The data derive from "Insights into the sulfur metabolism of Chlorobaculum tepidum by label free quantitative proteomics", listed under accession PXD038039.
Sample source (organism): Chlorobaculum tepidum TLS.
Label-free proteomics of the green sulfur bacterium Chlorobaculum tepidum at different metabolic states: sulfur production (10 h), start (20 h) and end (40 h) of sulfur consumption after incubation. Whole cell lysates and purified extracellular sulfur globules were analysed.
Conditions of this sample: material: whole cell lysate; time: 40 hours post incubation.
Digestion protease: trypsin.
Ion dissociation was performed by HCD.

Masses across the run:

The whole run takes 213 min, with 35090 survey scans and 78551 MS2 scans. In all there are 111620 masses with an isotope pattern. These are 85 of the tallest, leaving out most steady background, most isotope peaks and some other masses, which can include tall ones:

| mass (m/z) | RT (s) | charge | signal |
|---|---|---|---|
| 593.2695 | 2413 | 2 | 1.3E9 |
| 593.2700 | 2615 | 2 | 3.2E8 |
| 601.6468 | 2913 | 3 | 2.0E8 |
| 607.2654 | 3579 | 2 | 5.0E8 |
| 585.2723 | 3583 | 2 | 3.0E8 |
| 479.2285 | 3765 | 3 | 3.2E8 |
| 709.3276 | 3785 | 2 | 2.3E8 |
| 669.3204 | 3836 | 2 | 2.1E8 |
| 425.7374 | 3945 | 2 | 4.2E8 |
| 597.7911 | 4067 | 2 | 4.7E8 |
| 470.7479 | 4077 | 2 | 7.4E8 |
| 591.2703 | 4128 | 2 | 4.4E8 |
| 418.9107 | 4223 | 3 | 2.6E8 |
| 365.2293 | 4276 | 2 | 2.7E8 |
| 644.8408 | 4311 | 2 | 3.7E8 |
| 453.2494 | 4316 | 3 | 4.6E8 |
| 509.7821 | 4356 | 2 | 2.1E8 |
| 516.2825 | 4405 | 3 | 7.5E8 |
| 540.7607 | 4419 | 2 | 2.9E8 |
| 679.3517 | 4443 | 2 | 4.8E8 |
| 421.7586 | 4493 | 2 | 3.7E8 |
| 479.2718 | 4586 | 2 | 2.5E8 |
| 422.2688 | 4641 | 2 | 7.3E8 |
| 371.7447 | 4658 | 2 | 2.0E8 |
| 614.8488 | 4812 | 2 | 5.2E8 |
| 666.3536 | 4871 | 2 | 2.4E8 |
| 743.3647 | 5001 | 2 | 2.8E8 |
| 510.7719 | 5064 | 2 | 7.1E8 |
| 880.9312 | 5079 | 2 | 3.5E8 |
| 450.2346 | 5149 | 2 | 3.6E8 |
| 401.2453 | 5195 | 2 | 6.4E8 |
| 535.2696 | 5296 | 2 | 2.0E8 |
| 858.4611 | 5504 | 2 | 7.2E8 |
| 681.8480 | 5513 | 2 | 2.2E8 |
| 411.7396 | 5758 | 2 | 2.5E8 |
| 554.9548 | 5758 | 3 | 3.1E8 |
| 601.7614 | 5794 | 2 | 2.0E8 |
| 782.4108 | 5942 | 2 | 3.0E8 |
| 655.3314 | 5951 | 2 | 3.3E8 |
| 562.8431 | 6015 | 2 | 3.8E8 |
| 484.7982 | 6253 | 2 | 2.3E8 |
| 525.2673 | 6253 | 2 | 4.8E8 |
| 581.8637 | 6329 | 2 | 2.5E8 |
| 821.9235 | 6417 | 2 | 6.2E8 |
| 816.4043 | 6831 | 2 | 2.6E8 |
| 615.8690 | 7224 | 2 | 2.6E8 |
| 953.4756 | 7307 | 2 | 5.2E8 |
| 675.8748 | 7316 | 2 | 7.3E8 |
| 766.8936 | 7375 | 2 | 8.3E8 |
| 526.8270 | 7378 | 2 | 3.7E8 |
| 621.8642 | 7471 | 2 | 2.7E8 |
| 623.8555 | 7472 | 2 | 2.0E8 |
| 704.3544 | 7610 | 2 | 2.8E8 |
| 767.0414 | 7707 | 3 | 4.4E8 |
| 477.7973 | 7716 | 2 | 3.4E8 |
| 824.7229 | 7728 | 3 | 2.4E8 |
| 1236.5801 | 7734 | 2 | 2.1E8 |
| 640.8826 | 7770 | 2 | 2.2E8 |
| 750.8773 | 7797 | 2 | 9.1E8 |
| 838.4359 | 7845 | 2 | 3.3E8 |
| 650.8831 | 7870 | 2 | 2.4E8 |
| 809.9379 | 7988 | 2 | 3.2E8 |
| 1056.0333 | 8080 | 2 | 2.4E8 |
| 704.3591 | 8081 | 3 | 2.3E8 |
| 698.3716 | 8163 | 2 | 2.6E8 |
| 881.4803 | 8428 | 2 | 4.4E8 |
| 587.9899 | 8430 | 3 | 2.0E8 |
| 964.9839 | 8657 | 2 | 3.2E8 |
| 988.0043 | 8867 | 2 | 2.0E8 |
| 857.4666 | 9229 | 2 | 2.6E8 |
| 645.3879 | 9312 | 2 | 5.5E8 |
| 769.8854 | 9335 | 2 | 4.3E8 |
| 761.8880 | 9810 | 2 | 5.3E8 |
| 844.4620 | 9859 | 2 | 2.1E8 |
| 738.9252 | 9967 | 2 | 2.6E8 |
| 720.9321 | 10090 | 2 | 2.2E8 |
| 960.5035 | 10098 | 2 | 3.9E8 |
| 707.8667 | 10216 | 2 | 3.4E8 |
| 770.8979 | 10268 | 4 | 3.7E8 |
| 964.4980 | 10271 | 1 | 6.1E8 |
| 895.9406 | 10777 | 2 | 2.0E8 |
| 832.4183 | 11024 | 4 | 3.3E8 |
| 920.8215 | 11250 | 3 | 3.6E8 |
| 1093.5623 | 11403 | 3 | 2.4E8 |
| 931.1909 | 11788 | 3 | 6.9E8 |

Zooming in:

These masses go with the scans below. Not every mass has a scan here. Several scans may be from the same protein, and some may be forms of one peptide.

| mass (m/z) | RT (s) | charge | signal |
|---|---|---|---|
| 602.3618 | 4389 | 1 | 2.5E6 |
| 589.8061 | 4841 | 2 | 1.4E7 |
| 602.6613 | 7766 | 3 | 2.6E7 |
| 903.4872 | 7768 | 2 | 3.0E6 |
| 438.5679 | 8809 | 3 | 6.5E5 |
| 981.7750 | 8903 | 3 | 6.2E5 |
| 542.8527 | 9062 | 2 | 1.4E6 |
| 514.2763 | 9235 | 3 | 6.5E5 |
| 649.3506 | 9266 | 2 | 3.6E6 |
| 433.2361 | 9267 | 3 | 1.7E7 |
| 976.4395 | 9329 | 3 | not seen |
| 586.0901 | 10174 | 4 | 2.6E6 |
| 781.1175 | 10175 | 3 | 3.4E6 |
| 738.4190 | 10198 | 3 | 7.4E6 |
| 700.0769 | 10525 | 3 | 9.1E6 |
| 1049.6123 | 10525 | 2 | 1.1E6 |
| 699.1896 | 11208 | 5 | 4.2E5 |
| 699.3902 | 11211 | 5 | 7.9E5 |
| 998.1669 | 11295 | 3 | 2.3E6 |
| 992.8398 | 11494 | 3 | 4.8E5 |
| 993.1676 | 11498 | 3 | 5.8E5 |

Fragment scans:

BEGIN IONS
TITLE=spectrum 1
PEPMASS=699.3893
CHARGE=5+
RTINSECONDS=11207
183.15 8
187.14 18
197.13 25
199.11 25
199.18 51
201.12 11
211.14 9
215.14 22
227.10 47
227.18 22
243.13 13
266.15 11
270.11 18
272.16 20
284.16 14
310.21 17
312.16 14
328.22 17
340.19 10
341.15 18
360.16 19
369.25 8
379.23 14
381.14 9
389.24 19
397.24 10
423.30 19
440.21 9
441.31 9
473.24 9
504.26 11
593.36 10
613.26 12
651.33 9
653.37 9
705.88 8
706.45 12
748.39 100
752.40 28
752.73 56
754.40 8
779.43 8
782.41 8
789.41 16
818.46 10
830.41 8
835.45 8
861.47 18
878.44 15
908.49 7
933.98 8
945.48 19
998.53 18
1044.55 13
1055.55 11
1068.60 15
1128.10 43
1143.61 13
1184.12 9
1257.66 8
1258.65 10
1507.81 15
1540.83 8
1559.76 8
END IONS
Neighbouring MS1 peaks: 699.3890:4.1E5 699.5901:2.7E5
Suggested sequence: IITLPVSLTGLEPGDAVFKDKWLHIPFDLEK isolated at M+1
Estimated probability: 90%
Alternative assignments: n/a
Source protein: Putative arsenical pump-driving ATPase (CT1945, Q46366)
Interpreted peaks:
- 199.18: a2
- 227.18: b2
- 266.15: internal-PVS-H2O
- 270.11: internal-PGD
- 272.16: internal-LTG
- 284.16: internal-PVS
- 310.21: b3-H2O
- 328.22: b3
- 340.19: internal-LEP
- 341.15: internal-PGDA
- 360.16: internal-PFD
- 389.24: y3
- 397.24: internal-LPVS
- 423.30: b4-H2O
- 440.21: internal-PGDAV
- 441.31: b4
- 473.24: internal-IPFD
- 504.26: y4
- 651.33: y5
- 706.45: b7-H2O
- 748.39: y6
- 752.40: y19 3+
- 752.73: y19 3+ 13C
- 861.47: y7
- 908.49: y14 2+
- 998.53: y8
- 1128.10: y19 2+
- 1540.83: y12

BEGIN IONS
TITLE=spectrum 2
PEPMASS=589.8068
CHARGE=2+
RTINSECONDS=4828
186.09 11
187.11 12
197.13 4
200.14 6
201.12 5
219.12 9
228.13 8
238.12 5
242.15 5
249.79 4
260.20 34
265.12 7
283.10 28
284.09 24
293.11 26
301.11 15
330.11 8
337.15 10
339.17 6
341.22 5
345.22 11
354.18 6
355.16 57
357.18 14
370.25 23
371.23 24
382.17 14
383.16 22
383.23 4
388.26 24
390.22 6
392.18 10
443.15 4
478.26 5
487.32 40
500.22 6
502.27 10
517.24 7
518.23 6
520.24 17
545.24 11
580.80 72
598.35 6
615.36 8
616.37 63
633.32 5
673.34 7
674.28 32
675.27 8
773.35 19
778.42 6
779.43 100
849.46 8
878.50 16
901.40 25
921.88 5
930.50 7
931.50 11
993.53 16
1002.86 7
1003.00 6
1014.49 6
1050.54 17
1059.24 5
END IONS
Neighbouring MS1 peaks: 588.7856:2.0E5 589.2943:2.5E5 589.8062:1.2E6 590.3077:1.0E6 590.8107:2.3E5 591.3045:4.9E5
Suggested sequence: QGDVYEVQLK
Estimated probability: 99%
Alternative assignments: n/a
Source protein: Putative arsenical pump-driving ATPase (CT1945, Q46366)
Interpreted peaks:
- 186.09: b2
- 200.14: internal-VQ-CO
- 228.13: internal-VQ
- 242.15: internal-QL
- 260.20: y2
- 265.12: internal-YE-CO
- 283.10: b3-H2O
- 284.09: b3-NH3
- 293.11: internal-YE
- 301.11: b3
- 339.17: internal-EVQ-H2O
- 341.22: internal-VQL
- 357.18: internal-EVQ
- 370.25: y3-H2O
- 371.23: y3-NH3
- 382.17: b4-H2O
- 383.16: b4-NH3
- 388.26: y3
- 390.22: y6 2+
- 392.18: internal-VYE
- 487.32: y4
- 520.24: internal-YEVQ
- 545.24: b5-H2O
- 580.80: p-H2O 2+
- 598.35: y5-H2O
- 616.37: y5
- 674.28: b6-H2O
- 675.27: b6-NH3
- 773.35: b7-H2O
- 779.43: y6
- 878.50: y7
- 901.40: b8-H2O
- 993.53: y8
- 1014.49: b9-H2O
- 1050.54: y9

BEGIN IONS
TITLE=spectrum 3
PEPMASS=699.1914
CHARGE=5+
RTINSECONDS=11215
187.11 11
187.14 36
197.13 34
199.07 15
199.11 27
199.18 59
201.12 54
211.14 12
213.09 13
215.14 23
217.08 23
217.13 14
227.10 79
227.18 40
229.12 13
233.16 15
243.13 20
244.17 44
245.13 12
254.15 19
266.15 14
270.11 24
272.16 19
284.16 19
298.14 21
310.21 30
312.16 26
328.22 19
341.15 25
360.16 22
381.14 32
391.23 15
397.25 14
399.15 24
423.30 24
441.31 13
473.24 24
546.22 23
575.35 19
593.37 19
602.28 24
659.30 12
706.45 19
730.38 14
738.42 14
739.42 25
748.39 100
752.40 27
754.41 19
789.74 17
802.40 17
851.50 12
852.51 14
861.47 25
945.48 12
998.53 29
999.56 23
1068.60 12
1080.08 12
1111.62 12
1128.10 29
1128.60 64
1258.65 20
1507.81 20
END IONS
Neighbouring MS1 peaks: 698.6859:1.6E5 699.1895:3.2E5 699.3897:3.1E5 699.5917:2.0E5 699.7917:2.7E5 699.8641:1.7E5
Suggested sequence: IITLPVSLTGLEPGDAVFKDKWLHIPFDLEK
Estimated probability: 90%
Alternative assignments: n/a
Source protein: Putative arsenical pump-driving ATPase (CT1945, Q46366)
Interpreted peaks:
- 199.18: a2
- 227.18: b2
- 254.15: internal-LTG-H2O
- 266.15: internal-PVS-H2O
- 270.11: internal-PGD
- 272.16: internal-LTG
- 284.16: internal-PVS
- 310.21: b3-H2O
- 328.22: b3
- 341.15: internal-PGDA
- 360.16: internal-PFD
- 397.25: internal-LPVS
- 399.15: internal-EPGD
- 423.30: b4-H2O
- 441.31: b4
- 473.24: internal-IPFD
- 602.28: internal-PFDLE
- 706.45: b7-H2O
- 730.38: y6-H2O
- 748.39: y6
- 752.40: y19 3+
- 861.47: y7
- 998.53: y8
- 1111.62: y9
- 1128.10: y19 2+
- 1128.60: y19 2+ 13C

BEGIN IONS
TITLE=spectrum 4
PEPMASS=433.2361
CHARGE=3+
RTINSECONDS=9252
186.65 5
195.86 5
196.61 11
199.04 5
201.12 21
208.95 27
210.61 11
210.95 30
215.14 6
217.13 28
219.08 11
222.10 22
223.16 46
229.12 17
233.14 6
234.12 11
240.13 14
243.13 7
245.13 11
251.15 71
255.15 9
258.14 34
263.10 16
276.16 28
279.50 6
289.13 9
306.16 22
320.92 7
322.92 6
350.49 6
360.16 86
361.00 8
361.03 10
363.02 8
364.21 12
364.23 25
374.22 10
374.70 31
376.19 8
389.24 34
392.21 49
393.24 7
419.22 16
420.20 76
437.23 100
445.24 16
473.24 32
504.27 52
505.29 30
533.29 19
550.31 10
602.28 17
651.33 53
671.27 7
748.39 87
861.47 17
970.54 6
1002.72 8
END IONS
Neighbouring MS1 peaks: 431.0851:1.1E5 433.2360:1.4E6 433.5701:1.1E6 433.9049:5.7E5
Suggested sequence: WLHIPFDLEK
Estimated probability: 99%
Alternative assignments: n/a
Source protein: Putative arsenical pump-driving ATPase (CT1945, Q46366)
Interpreted peaks:
- 258.14: y2-H2O
- 276.16: y2
- 360.16: internal-PFD
- 364.23: internal-LHI
- 374.70: y6 2+
- 376.19: internal-FDL
- 389.24: y3
- 419.22: b3-H2O
- 437.23: b3
- 473.24: internal-IPFD
- 504.27: y4
- 550.31: b4
- 602.28: internal-PFDLE
- 651.33: y5
- 748.39: y6
- 861.47: y7

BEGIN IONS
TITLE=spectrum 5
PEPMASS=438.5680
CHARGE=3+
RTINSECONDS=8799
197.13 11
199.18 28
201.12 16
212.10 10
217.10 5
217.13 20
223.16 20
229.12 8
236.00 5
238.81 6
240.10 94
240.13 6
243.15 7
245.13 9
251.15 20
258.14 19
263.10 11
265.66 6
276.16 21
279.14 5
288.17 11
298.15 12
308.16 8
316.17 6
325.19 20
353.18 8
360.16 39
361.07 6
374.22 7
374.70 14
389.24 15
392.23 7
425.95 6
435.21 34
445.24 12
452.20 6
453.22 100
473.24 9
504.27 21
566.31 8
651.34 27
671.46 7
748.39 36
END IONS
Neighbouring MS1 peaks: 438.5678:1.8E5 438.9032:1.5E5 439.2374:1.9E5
Compared with scan 4, the neutral mass is about 16.00 Da heavier. Shared peaks include scan 4's y2, y3, y4, y5, y6 and y6 2+. Shifted by that mass: that scan's b3 to 453.22, b4 to 566.31.
Suggested sequence: W[+15.9949]LHIPFDLEK
Estimated probability: 70%
Alternative assignments: n/a
Source protein: Putative arsenical pump-driving ATPase (CT1945, Q46366), if the peptide is right
Interpreted peaks:
- 201.12: internal-DL-CO
- 217.13: internal-PF-CO
- 223.16: internal-LH-CO
- 229.12: internal-DL
- 245.13: internal-PF
- 251.15: internal-LH
- 258.14: y2-H2O
- 263.10: internal-FD
- 276.16: y2
- 288.17: a2
- 298.15: b2-H2O
- 316.17: b2
- 360.16: internal-PFD
- 374.70: y6 2+
- 389.24: y3
- 435.21: b3-H2O
- 453.22: b3
- 473.24: internal-IPFD
- 504.27: y4
- 566.31: b4
- 651.34: y5
- 748.39: y6

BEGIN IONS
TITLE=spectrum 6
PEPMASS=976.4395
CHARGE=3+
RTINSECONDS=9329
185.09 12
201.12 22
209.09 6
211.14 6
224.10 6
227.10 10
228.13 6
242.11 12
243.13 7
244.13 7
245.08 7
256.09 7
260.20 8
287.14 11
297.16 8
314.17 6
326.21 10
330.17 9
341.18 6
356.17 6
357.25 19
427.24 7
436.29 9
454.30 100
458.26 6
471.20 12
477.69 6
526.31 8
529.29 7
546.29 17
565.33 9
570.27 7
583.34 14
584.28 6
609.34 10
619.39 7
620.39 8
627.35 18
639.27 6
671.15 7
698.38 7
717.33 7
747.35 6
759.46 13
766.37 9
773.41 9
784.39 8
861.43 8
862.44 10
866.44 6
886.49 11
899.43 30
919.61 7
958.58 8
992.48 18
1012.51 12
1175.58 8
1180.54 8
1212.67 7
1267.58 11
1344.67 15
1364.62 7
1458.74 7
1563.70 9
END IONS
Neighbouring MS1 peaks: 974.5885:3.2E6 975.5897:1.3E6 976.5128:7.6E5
Suggested sequence: SLEVFAHDIYGDTDPSGMMYDEPPIK
Estimated probability: 99%
Alternative assignments: n/a
Source protein: Putative arsenical pump-driving ATPase (CT1945, Q46366)
Interpreted peaks:
- 185.09: internal-PS
- 201.12: b2
- 209.09: internal-EP-H2O
- 211.14: internal-PI
- 224.10: internal-PSG-H2O
- 227.10: internal-EP
- 242.11: internal-PSG
- 243.13: internal-LE
- 245.08: internal-DE
- 260.20: y2
- 330.17: b3
- 356.17: internal-FAH
- 357.25: y3
- 436.29: y4-H2O
- 454.30: y4
- 471.20: internal-FAHD
- 565.33: y5-H2O
- 583.34: y5
- 784.39: b7
- 861.43: y7
- 899.43: b8
- 992.48: y8
- 1012.51: b9
- 1175.58: b10
- 1180.54: y10
- 1267.58: y11
- 1364.62: y12
- 1563.70: b14

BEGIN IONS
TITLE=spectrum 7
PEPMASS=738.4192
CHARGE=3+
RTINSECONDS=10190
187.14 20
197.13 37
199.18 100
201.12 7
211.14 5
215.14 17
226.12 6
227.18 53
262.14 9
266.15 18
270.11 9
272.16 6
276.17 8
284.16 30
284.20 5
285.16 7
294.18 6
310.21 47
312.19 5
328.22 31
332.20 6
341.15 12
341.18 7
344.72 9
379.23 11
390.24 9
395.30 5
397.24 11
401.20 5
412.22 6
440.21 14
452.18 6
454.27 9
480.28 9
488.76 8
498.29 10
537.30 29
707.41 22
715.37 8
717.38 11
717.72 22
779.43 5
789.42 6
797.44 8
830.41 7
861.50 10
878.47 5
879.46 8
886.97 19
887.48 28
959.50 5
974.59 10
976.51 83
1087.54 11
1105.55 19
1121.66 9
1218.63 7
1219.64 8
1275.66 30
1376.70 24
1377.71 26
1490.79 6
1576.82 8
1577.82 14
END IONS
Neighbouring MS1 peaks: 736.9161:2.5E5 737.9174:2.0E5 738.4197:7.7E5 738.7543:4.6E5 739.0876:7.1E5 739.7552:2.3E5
Relative to scan 3, the neutral mass is about 1278.68 Da lighter. Shared peaks include that scan's b2 and b3. Shifted by that mass, divided by the ion's charge: scan 3's y19 2+ to 488.76 (y9 2+ here).
Suggested sequence: IITLPVSLTGLEPGDAVFKDK
Estimated probability: 99%
Alternative assignments: n/a
Source protein: Putative arsenical pump-driving ATPase (CT1945, Q46366)
Interpreted peaks:
- 187.14: internal-IT-CO
- 197.13: internal-PV
- 199.18: a2
- 201.12: internal-SL
- 211.14: internal-LP
- 215.14: internal-IT
- 227.18: b2
- 262.14: y2
- 266.15: internal-PVS-H2O
- 270.11: internal-PGD
- 272.16: internal-LTG
- 276.17: internal-FK
- 284.16: internal-PVS
- 294.18: internal-TLP-H2O
- 310.21: b3-H2O
- 312.19: internal-TLP
- 328.22: b3
- 341.15: internal-PGDA
- 390.24: y3
- 397.24: internal-LPVS
- 401.20: internal-TGLE
- 440.21: internal-PGDAV
- 488.76: y9 2+
- 498.29: internal-PVSLT
- 537.30: y4
- 707.41: y6
- 879.46: y8
- 886.97: y17 2+
- 887.48: y17 2+ 13C
- 976.51: y9
- 1087.54: y10-H2O
- 1105.55: y10
- 1218.63: y11
- 1219.64: y11 13C
- 1275.66: y12
- 1376.70: y13
- 1377.71: y13 13C
- 1576.82: y15
- 1577.82: y15 13C

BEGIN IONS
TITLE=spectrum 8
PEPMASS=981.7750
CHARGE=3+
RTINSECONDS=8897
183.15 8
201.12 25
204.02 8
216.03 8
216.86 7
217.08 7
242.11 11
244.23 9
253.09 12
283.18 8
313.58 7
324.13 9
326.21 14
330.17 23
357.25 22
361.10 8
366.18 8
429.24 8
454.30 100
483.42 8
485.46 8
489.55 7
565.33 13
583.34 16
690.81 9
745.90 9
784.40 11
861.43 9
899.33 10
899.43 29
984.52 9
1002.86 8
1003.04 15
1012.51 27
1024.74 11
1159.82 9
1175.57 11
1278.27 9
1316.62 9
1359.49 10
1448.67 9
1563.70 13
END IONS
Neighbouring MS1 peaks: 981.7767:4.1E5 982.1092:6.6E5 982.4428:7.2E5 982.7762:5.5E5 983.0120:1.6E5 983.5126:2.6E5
Compared with scan 6, the neutral mass is about 16.01 Da heavier. The peaks in common include that scan's b8, b9, b10, b14, y3, y4, y5 and y7.
Suggested sequence: SLEVFAHDIYGDTDPSGMM[+15.9949]YDEPPIK
Estimated probability: 55%
Alternative assignments: SLEVFAHDIYGDTDPSGM[+15.9949]MYDEPPIK (45%)
Source protein: Putative arsenical pump-driving ATPase (CT1945, Q46366)
Interpreted peaks for the leading candidate:
- 201.12: b2
- 217.08: internal-DT
- 242.11: internal-PSG
- 253.09: internal-HD
- 324.13: internal-AHD
- 330.17: b3
- 357.25: y3
- 366.18: internal-HDI
- 429.24: b4
- 454.30: y4
- 565.33: y5-H2O
- 583.34: y5
- 690.81: y12 2+
- 784.40: b7
- 861.43: y7
- 899.43: b8
- 984.52: a9
- 1012.51: b9
- 1175.57: b10
- 1316.62: y12-CH4SO
- 1448.67: b13
- 1563.70: b14

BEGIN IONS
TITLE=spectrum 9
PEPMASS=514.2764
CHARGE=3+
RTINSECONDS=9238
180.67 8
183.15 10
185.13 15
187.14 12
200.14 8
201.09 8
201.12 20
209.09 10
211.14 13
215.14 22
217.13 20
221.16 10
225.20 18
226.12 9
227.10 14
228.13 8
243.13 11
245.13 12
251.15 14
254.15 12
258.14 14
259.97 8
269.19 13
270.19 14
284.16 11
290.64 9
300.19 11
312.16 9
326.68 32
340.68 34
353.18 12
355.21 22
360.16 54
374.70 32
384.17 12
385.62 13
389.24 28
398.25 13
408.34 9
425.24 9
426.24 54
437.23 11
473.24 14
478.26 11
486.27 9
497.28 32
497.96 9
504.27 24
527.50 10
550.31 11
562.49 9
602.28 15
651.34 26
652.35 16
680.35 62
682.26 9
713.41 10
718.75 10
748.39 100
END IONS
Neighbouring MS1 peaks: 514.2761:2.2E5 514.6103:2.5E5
Relative to scan 4, this peptide measures about 243.12 Da heavier. Recurring here: scan 4's y3, y4, y5, y6 and y6 2+. Moved by the same mass: scan 4's b3 to 680.35 (b5 here).
Suggested sequence: DKWLHIPFDLEK
Estimated probability: 99%
Alternative assignments: n/a
Source protein: Putative arsenical pump-driving ATPase (CT1945, Q46366)
Interpreted peaks:
- 226.12: b2-H2O
- 227.10: b2-NH3
- 258.14: y2-H2O
- 340.68: b5 2+
- 360.16: internal-PFD
- 374.70: y6 2+
- 389.24: y3
- 437.23: b7-NH3 2+
- 473.24: internal-IPFD
- 504.27: y4
- 550.31: internal-WLHI
- 602.28: internal-PFDLE
- 651.34: y5
- 680.35: b5
- 748.39: y6

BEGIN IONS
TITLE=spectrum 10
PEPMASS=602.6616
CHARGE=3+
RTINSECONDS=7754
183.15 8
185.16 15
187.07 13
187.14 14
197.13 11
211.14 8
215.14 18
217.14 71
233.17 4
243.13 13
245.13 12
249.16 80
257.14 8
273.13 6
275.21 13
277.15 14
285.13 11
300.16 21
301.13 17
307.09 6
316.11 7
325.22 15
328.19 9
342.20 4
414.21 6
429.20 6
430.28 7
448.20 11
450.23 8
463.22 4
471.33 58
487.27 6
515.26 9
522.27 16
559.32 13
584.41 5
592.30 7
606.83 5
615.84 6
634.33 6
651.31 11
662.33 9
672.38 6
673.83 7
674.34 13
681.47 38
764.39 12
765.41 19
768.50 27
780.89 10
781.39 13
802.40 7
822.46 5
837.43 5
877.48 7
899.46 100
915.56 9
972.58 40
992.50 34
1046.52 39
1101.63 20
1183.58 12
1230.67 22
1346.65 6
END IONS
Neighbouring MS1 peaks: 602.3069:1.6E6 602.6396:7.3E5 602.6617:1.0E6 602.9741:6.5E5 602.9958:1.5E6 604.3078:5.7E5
Suggested sequence: YLGEIEEGFSPLPVKK
Estimated probability: 99%
Alternative assignments: n/a
Source protein: Putative arsenical pump-driving ATPase (CT1945, Q46366)
Interpreted peaks:
- 249.16: a2
- 275.21: y2
- 277.15: b2
- 300.16: internal-LGE
- 316.11: internal-EEG
- 325.22: internal-PVK
- 429.20: internal-GEIE
- 463.22: b4
- 471.33: y4
- 584.41: y5
- 606.83: y11-H2O 2+
- 615.84: y11 2+
- 672.38: y12 2+
- 681.47: y6
- 765.41: y14 2+
- 768.50: y7
- 915.56: y8
- 972.58: y9
- 1101.63: y10
- 1230.67: y11
Probably co-isolated: MLTIYHFPQDEAALR, 3+, precursor 602.31. Ions: b2 245.13, y4 430.28, y5 559.32, y6 674.34, y7 802.40, y8 899.46, y9 1046.52, y10 1183.58, y11 1346.65

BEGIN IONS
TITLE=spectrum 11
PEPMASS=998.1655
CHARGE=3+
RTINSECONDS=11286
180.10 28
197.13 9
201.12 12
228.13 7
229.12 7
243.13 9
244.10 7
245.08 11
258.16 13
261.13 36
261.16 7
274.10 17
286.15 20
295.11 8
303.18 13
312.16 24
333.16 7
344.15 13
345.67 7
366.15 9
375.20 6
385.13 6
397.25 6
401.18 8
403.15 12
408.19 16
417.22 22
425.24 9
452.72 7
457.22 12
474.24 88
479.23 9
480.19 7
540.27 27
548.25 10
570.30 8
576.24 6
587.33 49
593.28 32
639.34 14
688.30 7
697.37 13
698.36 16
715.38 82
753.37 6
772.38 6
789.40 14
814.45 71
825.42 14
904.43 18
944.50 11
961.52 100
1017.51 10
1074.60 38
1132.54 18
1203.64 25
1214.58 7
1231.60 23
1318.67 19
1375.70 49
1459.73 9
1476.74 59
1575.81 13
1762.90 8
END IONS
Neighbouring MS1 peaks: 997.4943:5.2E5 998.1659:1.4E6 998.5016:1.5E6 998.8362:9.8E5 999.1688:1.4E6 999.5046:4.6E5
Suggested sequence: LM[+15.9949]FANPVDIDVWVTGDELFVQIGNQR
Estimated probability: 99%
Alternative assignments: n/a
Source protein: Putative arsenical pump-driving ATPase (CT1945, Q46366)
Interpreted peaks:
- 197.13: b2-CH4SO
- 201.12: internal-VT
- 228.13: internal-VQ
- 229.12: internal-DI
- 243.13: internal-EL
- 245.08: internal-DE
- 261.13: b2
- 261.16: internal-LF
- 274.10: internal-TGD
- 286.15: y2-NH3
- 295.11: internal-M[+15.9949]F
- 303.18: y2
- 312.16: internal-PVD
- 333.16: internal-FAN
- 344.15: internal-DID
- 366.15: internal-M[+15.9949]FA
- 375.20: internal-FVQ
- 401.18: internal-DVW
- 403.15: internal-TGDE
- 408.19: b3
- 417.22: y3
- 425.24: internal-PVDI
- 457.22: y4-NH3
- 474.24: y4
- 479.23: b4
- 480.19: internal-M[+15.9949]FAN
- 540.27: internal-PVDID
- 570.30: y5-NH3
- 576.24: b5-NH3
- 587.33: y5
- 593.28: b5
- 639.34: internal-PVDIDV
- 698.36: y6-NH3
- 715.38: y6
- 772.38: b7-NH3
- 789.40: b7
- 814.45: y7
- 904.43: b8
- 944.50: y8-NH3
- 961.52: y8
- 1017.51: b9
- 1074.60: y9
- 1132.54: b10
- 1203.64: y10
- 1214.58: b11-NH3
- 1231.60: b11
- 1318.67: y11
- 1375.70: y12
- 1476.74: y13
- 1575.81: y14

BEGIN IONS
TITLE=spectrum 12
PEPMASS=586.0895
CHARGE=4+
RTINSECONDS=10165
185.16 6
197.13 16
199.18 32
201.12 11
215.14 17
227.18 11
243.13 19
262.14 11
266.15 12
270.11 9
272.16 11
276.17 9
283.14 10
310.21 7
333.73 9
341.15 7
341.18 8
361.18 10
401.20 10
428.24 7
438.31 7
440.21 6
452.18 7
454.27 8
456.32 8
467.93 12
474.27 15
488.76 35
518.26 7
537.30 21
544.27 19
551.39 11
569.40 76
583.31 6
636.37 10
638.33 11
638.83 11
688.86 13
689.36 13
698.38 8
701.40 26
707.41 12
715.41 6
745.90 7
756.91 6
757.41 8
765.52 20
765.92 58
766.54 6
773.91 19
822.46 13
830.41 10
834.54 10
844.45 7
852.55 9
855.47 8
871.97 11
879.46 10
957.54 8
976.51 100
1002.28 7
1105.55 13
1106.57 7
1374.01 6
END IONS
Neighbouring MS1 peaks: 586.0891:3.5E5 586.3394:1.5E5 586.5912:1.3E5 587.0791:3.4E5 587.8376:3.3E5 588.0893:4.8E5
Compared with scan 7, the neutral mass is about 128.09 Da heavier. Shared peaks include that scan's y2, y4, y6, y8, y9, y9 2+ and y10. Moved by the same mass: that scan's b3 to 456.32 (b4 here).
Suggested sequence: KIITLPVSLTGLEPGDAVFKDK
Estimated probability: 99%
Alternative assignments: n/a
Source protein: Putative arsenical pump-driving ATPase (CT1945, Q46366)
Interpreted peaks:
- 197.13: internal-PV
- 199.18: internal-II-CO
- 201.12: internal-SL
- 215.14: internal-IT
- 227.18: internal-II
- 243.13: internal-LE
- 262.14: y2
- 270.11: internal-PGD
- 272.16: internal-LTG
- 276.17: internal-FK
- 310.21: internal-LPV
- 333.73: b6 2+
- 341.15: internal-PGDA
- 401.20: internal-TGLE
- 438.31: b4-H2O
- 440.21: internal-PGDAV
- 456.32: b4
- 488.76: y9 2+
- 537.30: y4
- 544.27: y10-H2O 2+
- 551.39: b5-H2O
- 569.40: b5
- 636.37: y5
- 638.33: y12 2+
- 638.83: y12 2+ 13C
- 688.86: y13 2+
- 689.36: y13 2+ 13C
- 707.41: y6
- 765.52: b7
- 834.54: b8-H2O
- 852.55: b8
- 879.46: y8
- 976.51: y9
- 1105.55: y10

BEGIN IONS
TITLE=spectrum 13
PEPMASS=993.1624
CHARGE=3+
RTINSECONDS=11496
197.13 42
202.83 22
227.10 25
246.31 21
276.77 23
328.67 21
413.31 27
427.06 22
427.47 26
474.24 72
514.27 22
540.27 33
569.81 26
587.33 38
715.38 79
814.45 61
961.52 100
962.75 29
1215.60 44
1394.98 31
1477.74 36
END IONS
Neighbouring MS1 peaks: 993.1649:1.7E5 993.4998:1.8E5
Suggested sequence: LMFAN[+0.9840]PVDIDVWVTGDELFVQIGNQR
Estimated probability: 45%
Alternative assignments: LMFANPVDIDVWVTGDELFVQIGNQR isolated at M+1 (15%)
Source protein: Putative arsenical pump-driving ATPase (CT1945, Q46366), if the peptide is right
Interpreted peaks for the leading candidate:
- 197.13: internal-PV
- 474.24: y4
- 540.27: internal-PVDID
- 587.33: y5
- 715.38: y6
- 814.45: y7
- 961.52: y8

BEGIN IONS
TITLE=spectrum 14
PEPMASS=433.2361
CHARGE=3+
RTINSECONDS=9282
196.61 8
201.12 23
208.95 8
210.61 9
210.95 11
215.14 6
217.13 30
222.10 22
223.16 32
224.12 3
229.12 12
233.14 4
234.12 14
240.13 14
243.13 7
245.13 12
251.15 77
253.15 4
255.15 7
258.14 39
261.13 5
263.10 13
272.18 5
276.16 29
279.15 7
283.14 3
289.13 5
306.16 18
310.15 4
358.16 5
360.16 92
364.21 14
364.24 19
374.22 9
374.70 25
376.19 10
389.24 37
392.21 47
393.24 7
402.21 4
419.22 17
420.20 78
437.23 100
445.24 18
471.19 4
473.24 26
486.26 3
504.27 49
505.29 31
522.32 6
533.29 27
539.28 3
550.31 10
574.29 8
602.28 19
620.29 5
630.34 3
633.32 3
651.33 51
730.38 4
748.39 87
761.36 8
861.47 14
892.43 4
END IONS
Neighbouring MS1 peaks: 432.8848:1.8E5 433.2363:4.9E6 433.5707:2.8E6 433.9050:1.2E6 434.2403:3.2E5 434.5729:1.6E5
Same precursor as scan 4. Shared peaks include that scan's b4, y2, y3, y4, y5, y6, y6 2+ and y7.
Suggested sequence: WLHIPFDLEK
Estimated probability: 99%
Alternative assignments: n/a
Source protein: Putative arsenical pump-driving ATPase (CT1945, Q46366)
Interpreted peaks:
- 258.14: y2-H2O
- 272.18: a2
- 276.16: y2
- 358.16: internal-DLE
- 360.16: internal-PFD
- 364.24: internal-LHI
- 374.70: y6 2+
- 376.19: internal-FDL
- 389.24: y3
- 419.22: b3-H2O
- 437.23: b3
- 473.24: internal-IPFD
- 486.26: y4-H2O
- 504.27: y4
- 522.32: a4
- 550.31: b4
- 602.28: internal-PFDLE
- 633.32: y5-H2O
- 651.33: y5
- 730.38: y6-H2O
- 748.39: y6
- 861.47: y7

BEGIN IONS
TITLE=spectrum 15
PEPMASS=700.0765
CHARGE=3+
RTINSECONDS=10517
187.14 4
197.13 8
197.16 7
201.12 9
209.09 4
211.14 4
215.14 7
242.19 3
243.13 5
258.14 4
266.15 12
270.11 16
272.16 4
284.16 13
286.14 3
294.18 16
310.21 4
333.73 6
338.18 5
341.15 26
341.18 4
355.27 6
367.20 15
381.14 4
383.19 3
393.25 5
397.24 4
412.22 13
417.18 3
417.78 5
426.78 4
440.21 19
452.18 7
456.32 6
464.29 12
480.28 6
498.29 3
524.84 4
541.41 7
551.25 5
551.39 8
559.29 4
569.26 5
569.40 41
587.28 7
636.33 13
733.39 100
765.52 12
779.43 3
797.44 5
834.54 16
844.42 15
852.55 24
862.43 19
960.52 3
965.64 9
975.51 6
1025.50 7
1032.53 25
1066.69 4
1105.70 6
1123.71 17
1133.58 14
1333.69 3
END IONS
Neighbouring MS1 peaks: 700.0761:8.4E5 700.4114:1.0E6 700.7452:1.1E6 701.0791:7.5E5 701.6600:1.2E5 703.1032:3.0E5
Compared with scan 12, the neutral mass is about 243.12 Da lighter. The peaks in common include that scan's b4, b5, b6 2+, b7 and b8. Shifted by that mass, divided by the ion's charge: scan 12's y4 to 294.18 (y2 here), y5 to 393.25 (y3 here), y6 to 464.29 (y4 here), y9 to 733.39 (y7 here), y9 2+ to 367.20 (y7 2+ here).
Suggested sequence: KIITLPVSLTGLEPGDAVFK
Estimated probability: 99%
Alternative assignments: n/a
Source protein: Putative arsenical pump-driving ATPase (CT1945, Q46366)
Interpreted peaks:
- 187.14: internal-IT-CO
- 197.13: y3 2+
- 201.12: internal-SL
- 211.14: internal-LP
- 215.14: internal-IT
- 242.19: b2
- 243.13: internal-LE
- 266.15: internal-PVS-H2O
- 270.11: internal-PGD
- 272.16: internal-LTG
- 284.16: internal-PVS
- 286.14: internal-DAV
- 294.18: y2
- 310.21: internal-LPV
- 333.73: b6 2+
- 341.15: internal-PGDA
- 355.27: b3
- 367.20: y7 2+
- 393.25: y3
- 397.24: internal-LPVS
- 417.78: b8-H2O 2+
- 426.78: b8 2+
- 440.21: internal-PGDAV
- 456.32: b4
- 464.29: y4
- 498.29: internal-PVSLT
- 524.84: b10-H2O 2+
- 541.41: a5
- 551.39: b5-H2O
- 569.40: b5
- 587.28: internal-PGDAVF
- 733.39: y7
- 765.52: b7
- 834.54: b8-H2O
- 844.42: y8-H2O
- 852.55: b8
- 862.43: y8
- 965.64: b9
- 975.51: y9
- 1032.53: y10
- 1066.69: b10
- 1105.70: b11-H2O
- 1123.71: b11
- 1133.58: y11
- 1333.69: y13

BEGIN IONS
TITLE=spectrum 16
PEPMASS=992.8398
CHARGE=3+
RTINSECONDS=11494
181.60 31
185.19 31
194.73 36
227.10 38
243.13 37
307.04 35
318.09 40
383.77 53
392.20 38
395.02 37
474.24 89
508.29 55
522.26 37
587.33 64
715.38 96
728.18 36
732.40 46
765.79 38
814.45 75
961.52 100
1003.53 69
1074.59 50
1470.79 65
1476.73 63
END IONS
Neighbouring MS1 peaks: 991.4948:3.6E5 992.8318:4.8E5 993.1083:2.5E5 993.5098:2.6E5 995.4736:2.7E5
Against scan 11, this peptide measures about 15.98 Da lighter. Recurring here: scan 11's y4, y5, y6, y7, y8, y9 and y13.
Suggested sequence: LMFANPVDIDVWVTGDELFVQIGNQR
Estimated probability: 90%
Alternative assignments: n/a
Source protein: Putative arsenical pump-driving ATPase (CT1945, Q46366)
Interpreted peaks:
- 243.13: internal-EL
- 392.20: b3
- 474.24: y4
- 587.33: y5
- 715.38: y6
- 814.45: y7
- 961.52: y8
- 1074.59: y9
- 1476.73: y13

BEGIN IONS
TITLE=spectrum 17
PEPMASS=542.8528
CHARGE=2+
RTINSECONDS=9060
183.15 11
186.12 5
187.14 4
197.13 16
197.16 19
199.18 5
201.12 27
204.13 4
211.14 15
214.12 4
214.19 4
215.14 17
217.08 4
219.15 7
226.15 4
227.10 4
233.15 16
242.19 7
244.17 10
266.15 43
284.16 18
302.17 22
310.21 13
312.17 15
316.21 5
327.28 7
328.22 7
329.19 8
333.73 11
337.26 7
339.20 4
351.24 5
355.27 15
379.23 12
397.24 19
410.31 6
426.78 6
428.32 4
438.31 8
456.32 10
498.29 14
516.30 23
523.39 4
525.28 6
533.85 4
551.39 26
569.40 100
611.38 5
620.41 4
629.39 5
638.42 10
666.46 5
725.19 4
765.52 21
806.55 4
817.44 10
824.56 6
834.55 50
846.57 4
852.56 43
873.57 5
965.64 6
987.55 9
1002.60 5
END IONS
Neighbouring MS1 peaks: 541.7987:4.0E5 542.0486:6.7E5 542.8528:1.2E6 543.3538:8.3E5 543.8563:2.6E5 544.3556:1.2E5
Against scan 15, this peptide measures about 1013.52 Da lighter. The peaks in common include that scan's b3, b4, b5, b6 2+, b7, b8, b8 2+ and b9.
Suggested sequence: KIITLPVSLT
Estimated probability: 99%
Alternative assignments: n/a
Source protein: Putative arsenical pump-driving ATPase (CT1945, Q46366)
Interpreted peaks:
- 183.15: internal-LP-CO
- 197.13: internal-PV
- 201.12: internal-SL
- 211.14: internal-LP
- 214.19: a2
- 215.14: y2-H2O
- 233.15: y2
- 242.19: b2
- 266.15: internal-PVS-H2O
- 284.16: internal-PVS
- 302.17: y3-H2O
- 310.21: internal-LPV
- 327.28: a3
- 328.22: internal-IIT
- 333.73: b6 2+
- 337.26: b3-H2O
- 355.27: b3
- 397.24: internal-LPVS
- 426.78: b8 2+
- 428.32: a4
- 438.31: b4-H2O
- 456.32: b4
- 498.29: y5-H2O
- 516.30: y5
- 533.85: p-H2O 2+
- 551.39: b5-H2O
- 569.40: b5
- 611.38: y6-H2O
- 629.39: y6
- 666.46: b6
- 765.52: b7
- 824.56: a8
- 834.55: b8-H2O
- 852.56: b8
- 965.64: b9

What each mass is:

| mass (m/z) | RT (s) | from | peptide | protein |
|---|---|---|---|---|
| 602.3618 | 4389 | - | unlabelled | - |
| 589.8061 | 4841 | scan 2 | QGDVYEVQLK | CT1945 |
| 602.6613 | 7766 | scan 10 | YLGEIEEGFSPLPVKK | CT1945 |
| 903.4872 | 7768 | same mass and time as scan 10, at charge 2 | YLGEIEEGFSPLPVKK | CT1945 |
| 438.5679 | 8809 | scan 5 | W[+15.9949]LHIPFDLEK (uncertain) | CT1945, if the peptide is right |
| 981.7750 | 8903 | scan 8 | SLEVFAHDIYGDTDPSGMM[+15.9949]YDEPPIK (site uncertain) | CT1945 |
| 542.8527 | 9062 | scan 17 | KIITLPVSLT | CT1945 |
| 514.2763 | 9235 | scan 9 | DKWLHIPFDLEK | CT1945 |
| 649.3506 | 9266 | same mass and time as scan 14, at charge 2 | WLHIPFDLEK | CT1945 |
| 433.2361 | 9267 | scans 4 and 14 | WLHIPFDLEK | CT1945 |
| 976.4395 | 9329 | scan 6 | SLEVFAHDIYGDTDPSGMMYDEPPIK | CT1945 |
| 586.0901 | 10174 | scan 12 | KIITLPVSLTGLEPGDAVFKDK | CT1945 |
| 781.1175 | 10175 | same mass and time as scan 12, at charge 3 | KIITLPVSLTGLEPGDAVFKDK | CT1945 |
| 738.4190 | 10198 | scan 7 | IITLPVSLTGLEPGDAVFKDK | CT1945 |
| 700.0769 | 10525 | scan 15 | KIITLPVSLTGLEPGDAVFK | CT1945 |
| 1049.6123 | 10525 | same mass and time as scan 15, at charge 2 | KIITLPVSLTGLEPGDAVFK | CT1945 |
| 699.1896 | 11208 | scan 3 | IITLPVSLTGLEPGDAVFKDKWLHIPFDLEK | CT1945 |
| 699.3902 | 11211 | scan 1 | IITLPVSLTGLEPGDAVFKDKWLHIPFDLEK isolated at M+1 | CT1945 |
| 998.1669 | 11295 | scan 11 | LM[+15.9949]FANPVDIDVWVTGDELFVQIGNQR | CT1945 |
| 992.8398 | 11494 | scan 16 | LMFANPVDIDVWVTGDELFVQIGNQR | CT1945 |
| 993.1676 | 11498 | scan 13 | LMFAN[+0.9840]PVDIDVWVTGDELFVQIGNQR (only a guess) | CT1945, if the peptide is right |

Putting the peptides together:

- Scans 1, 2, 3, 4, 6, 7, 8, 9, 10, 11, 12, 14, 15, 16 and 17: 11 peptides of Putative arsenical pump-driving ATPase (CT1945, Q46366). These scans cover residues 268-283, 296-321 and 325-392 of its 405 residues. Scans 5 and 13 may belong here too.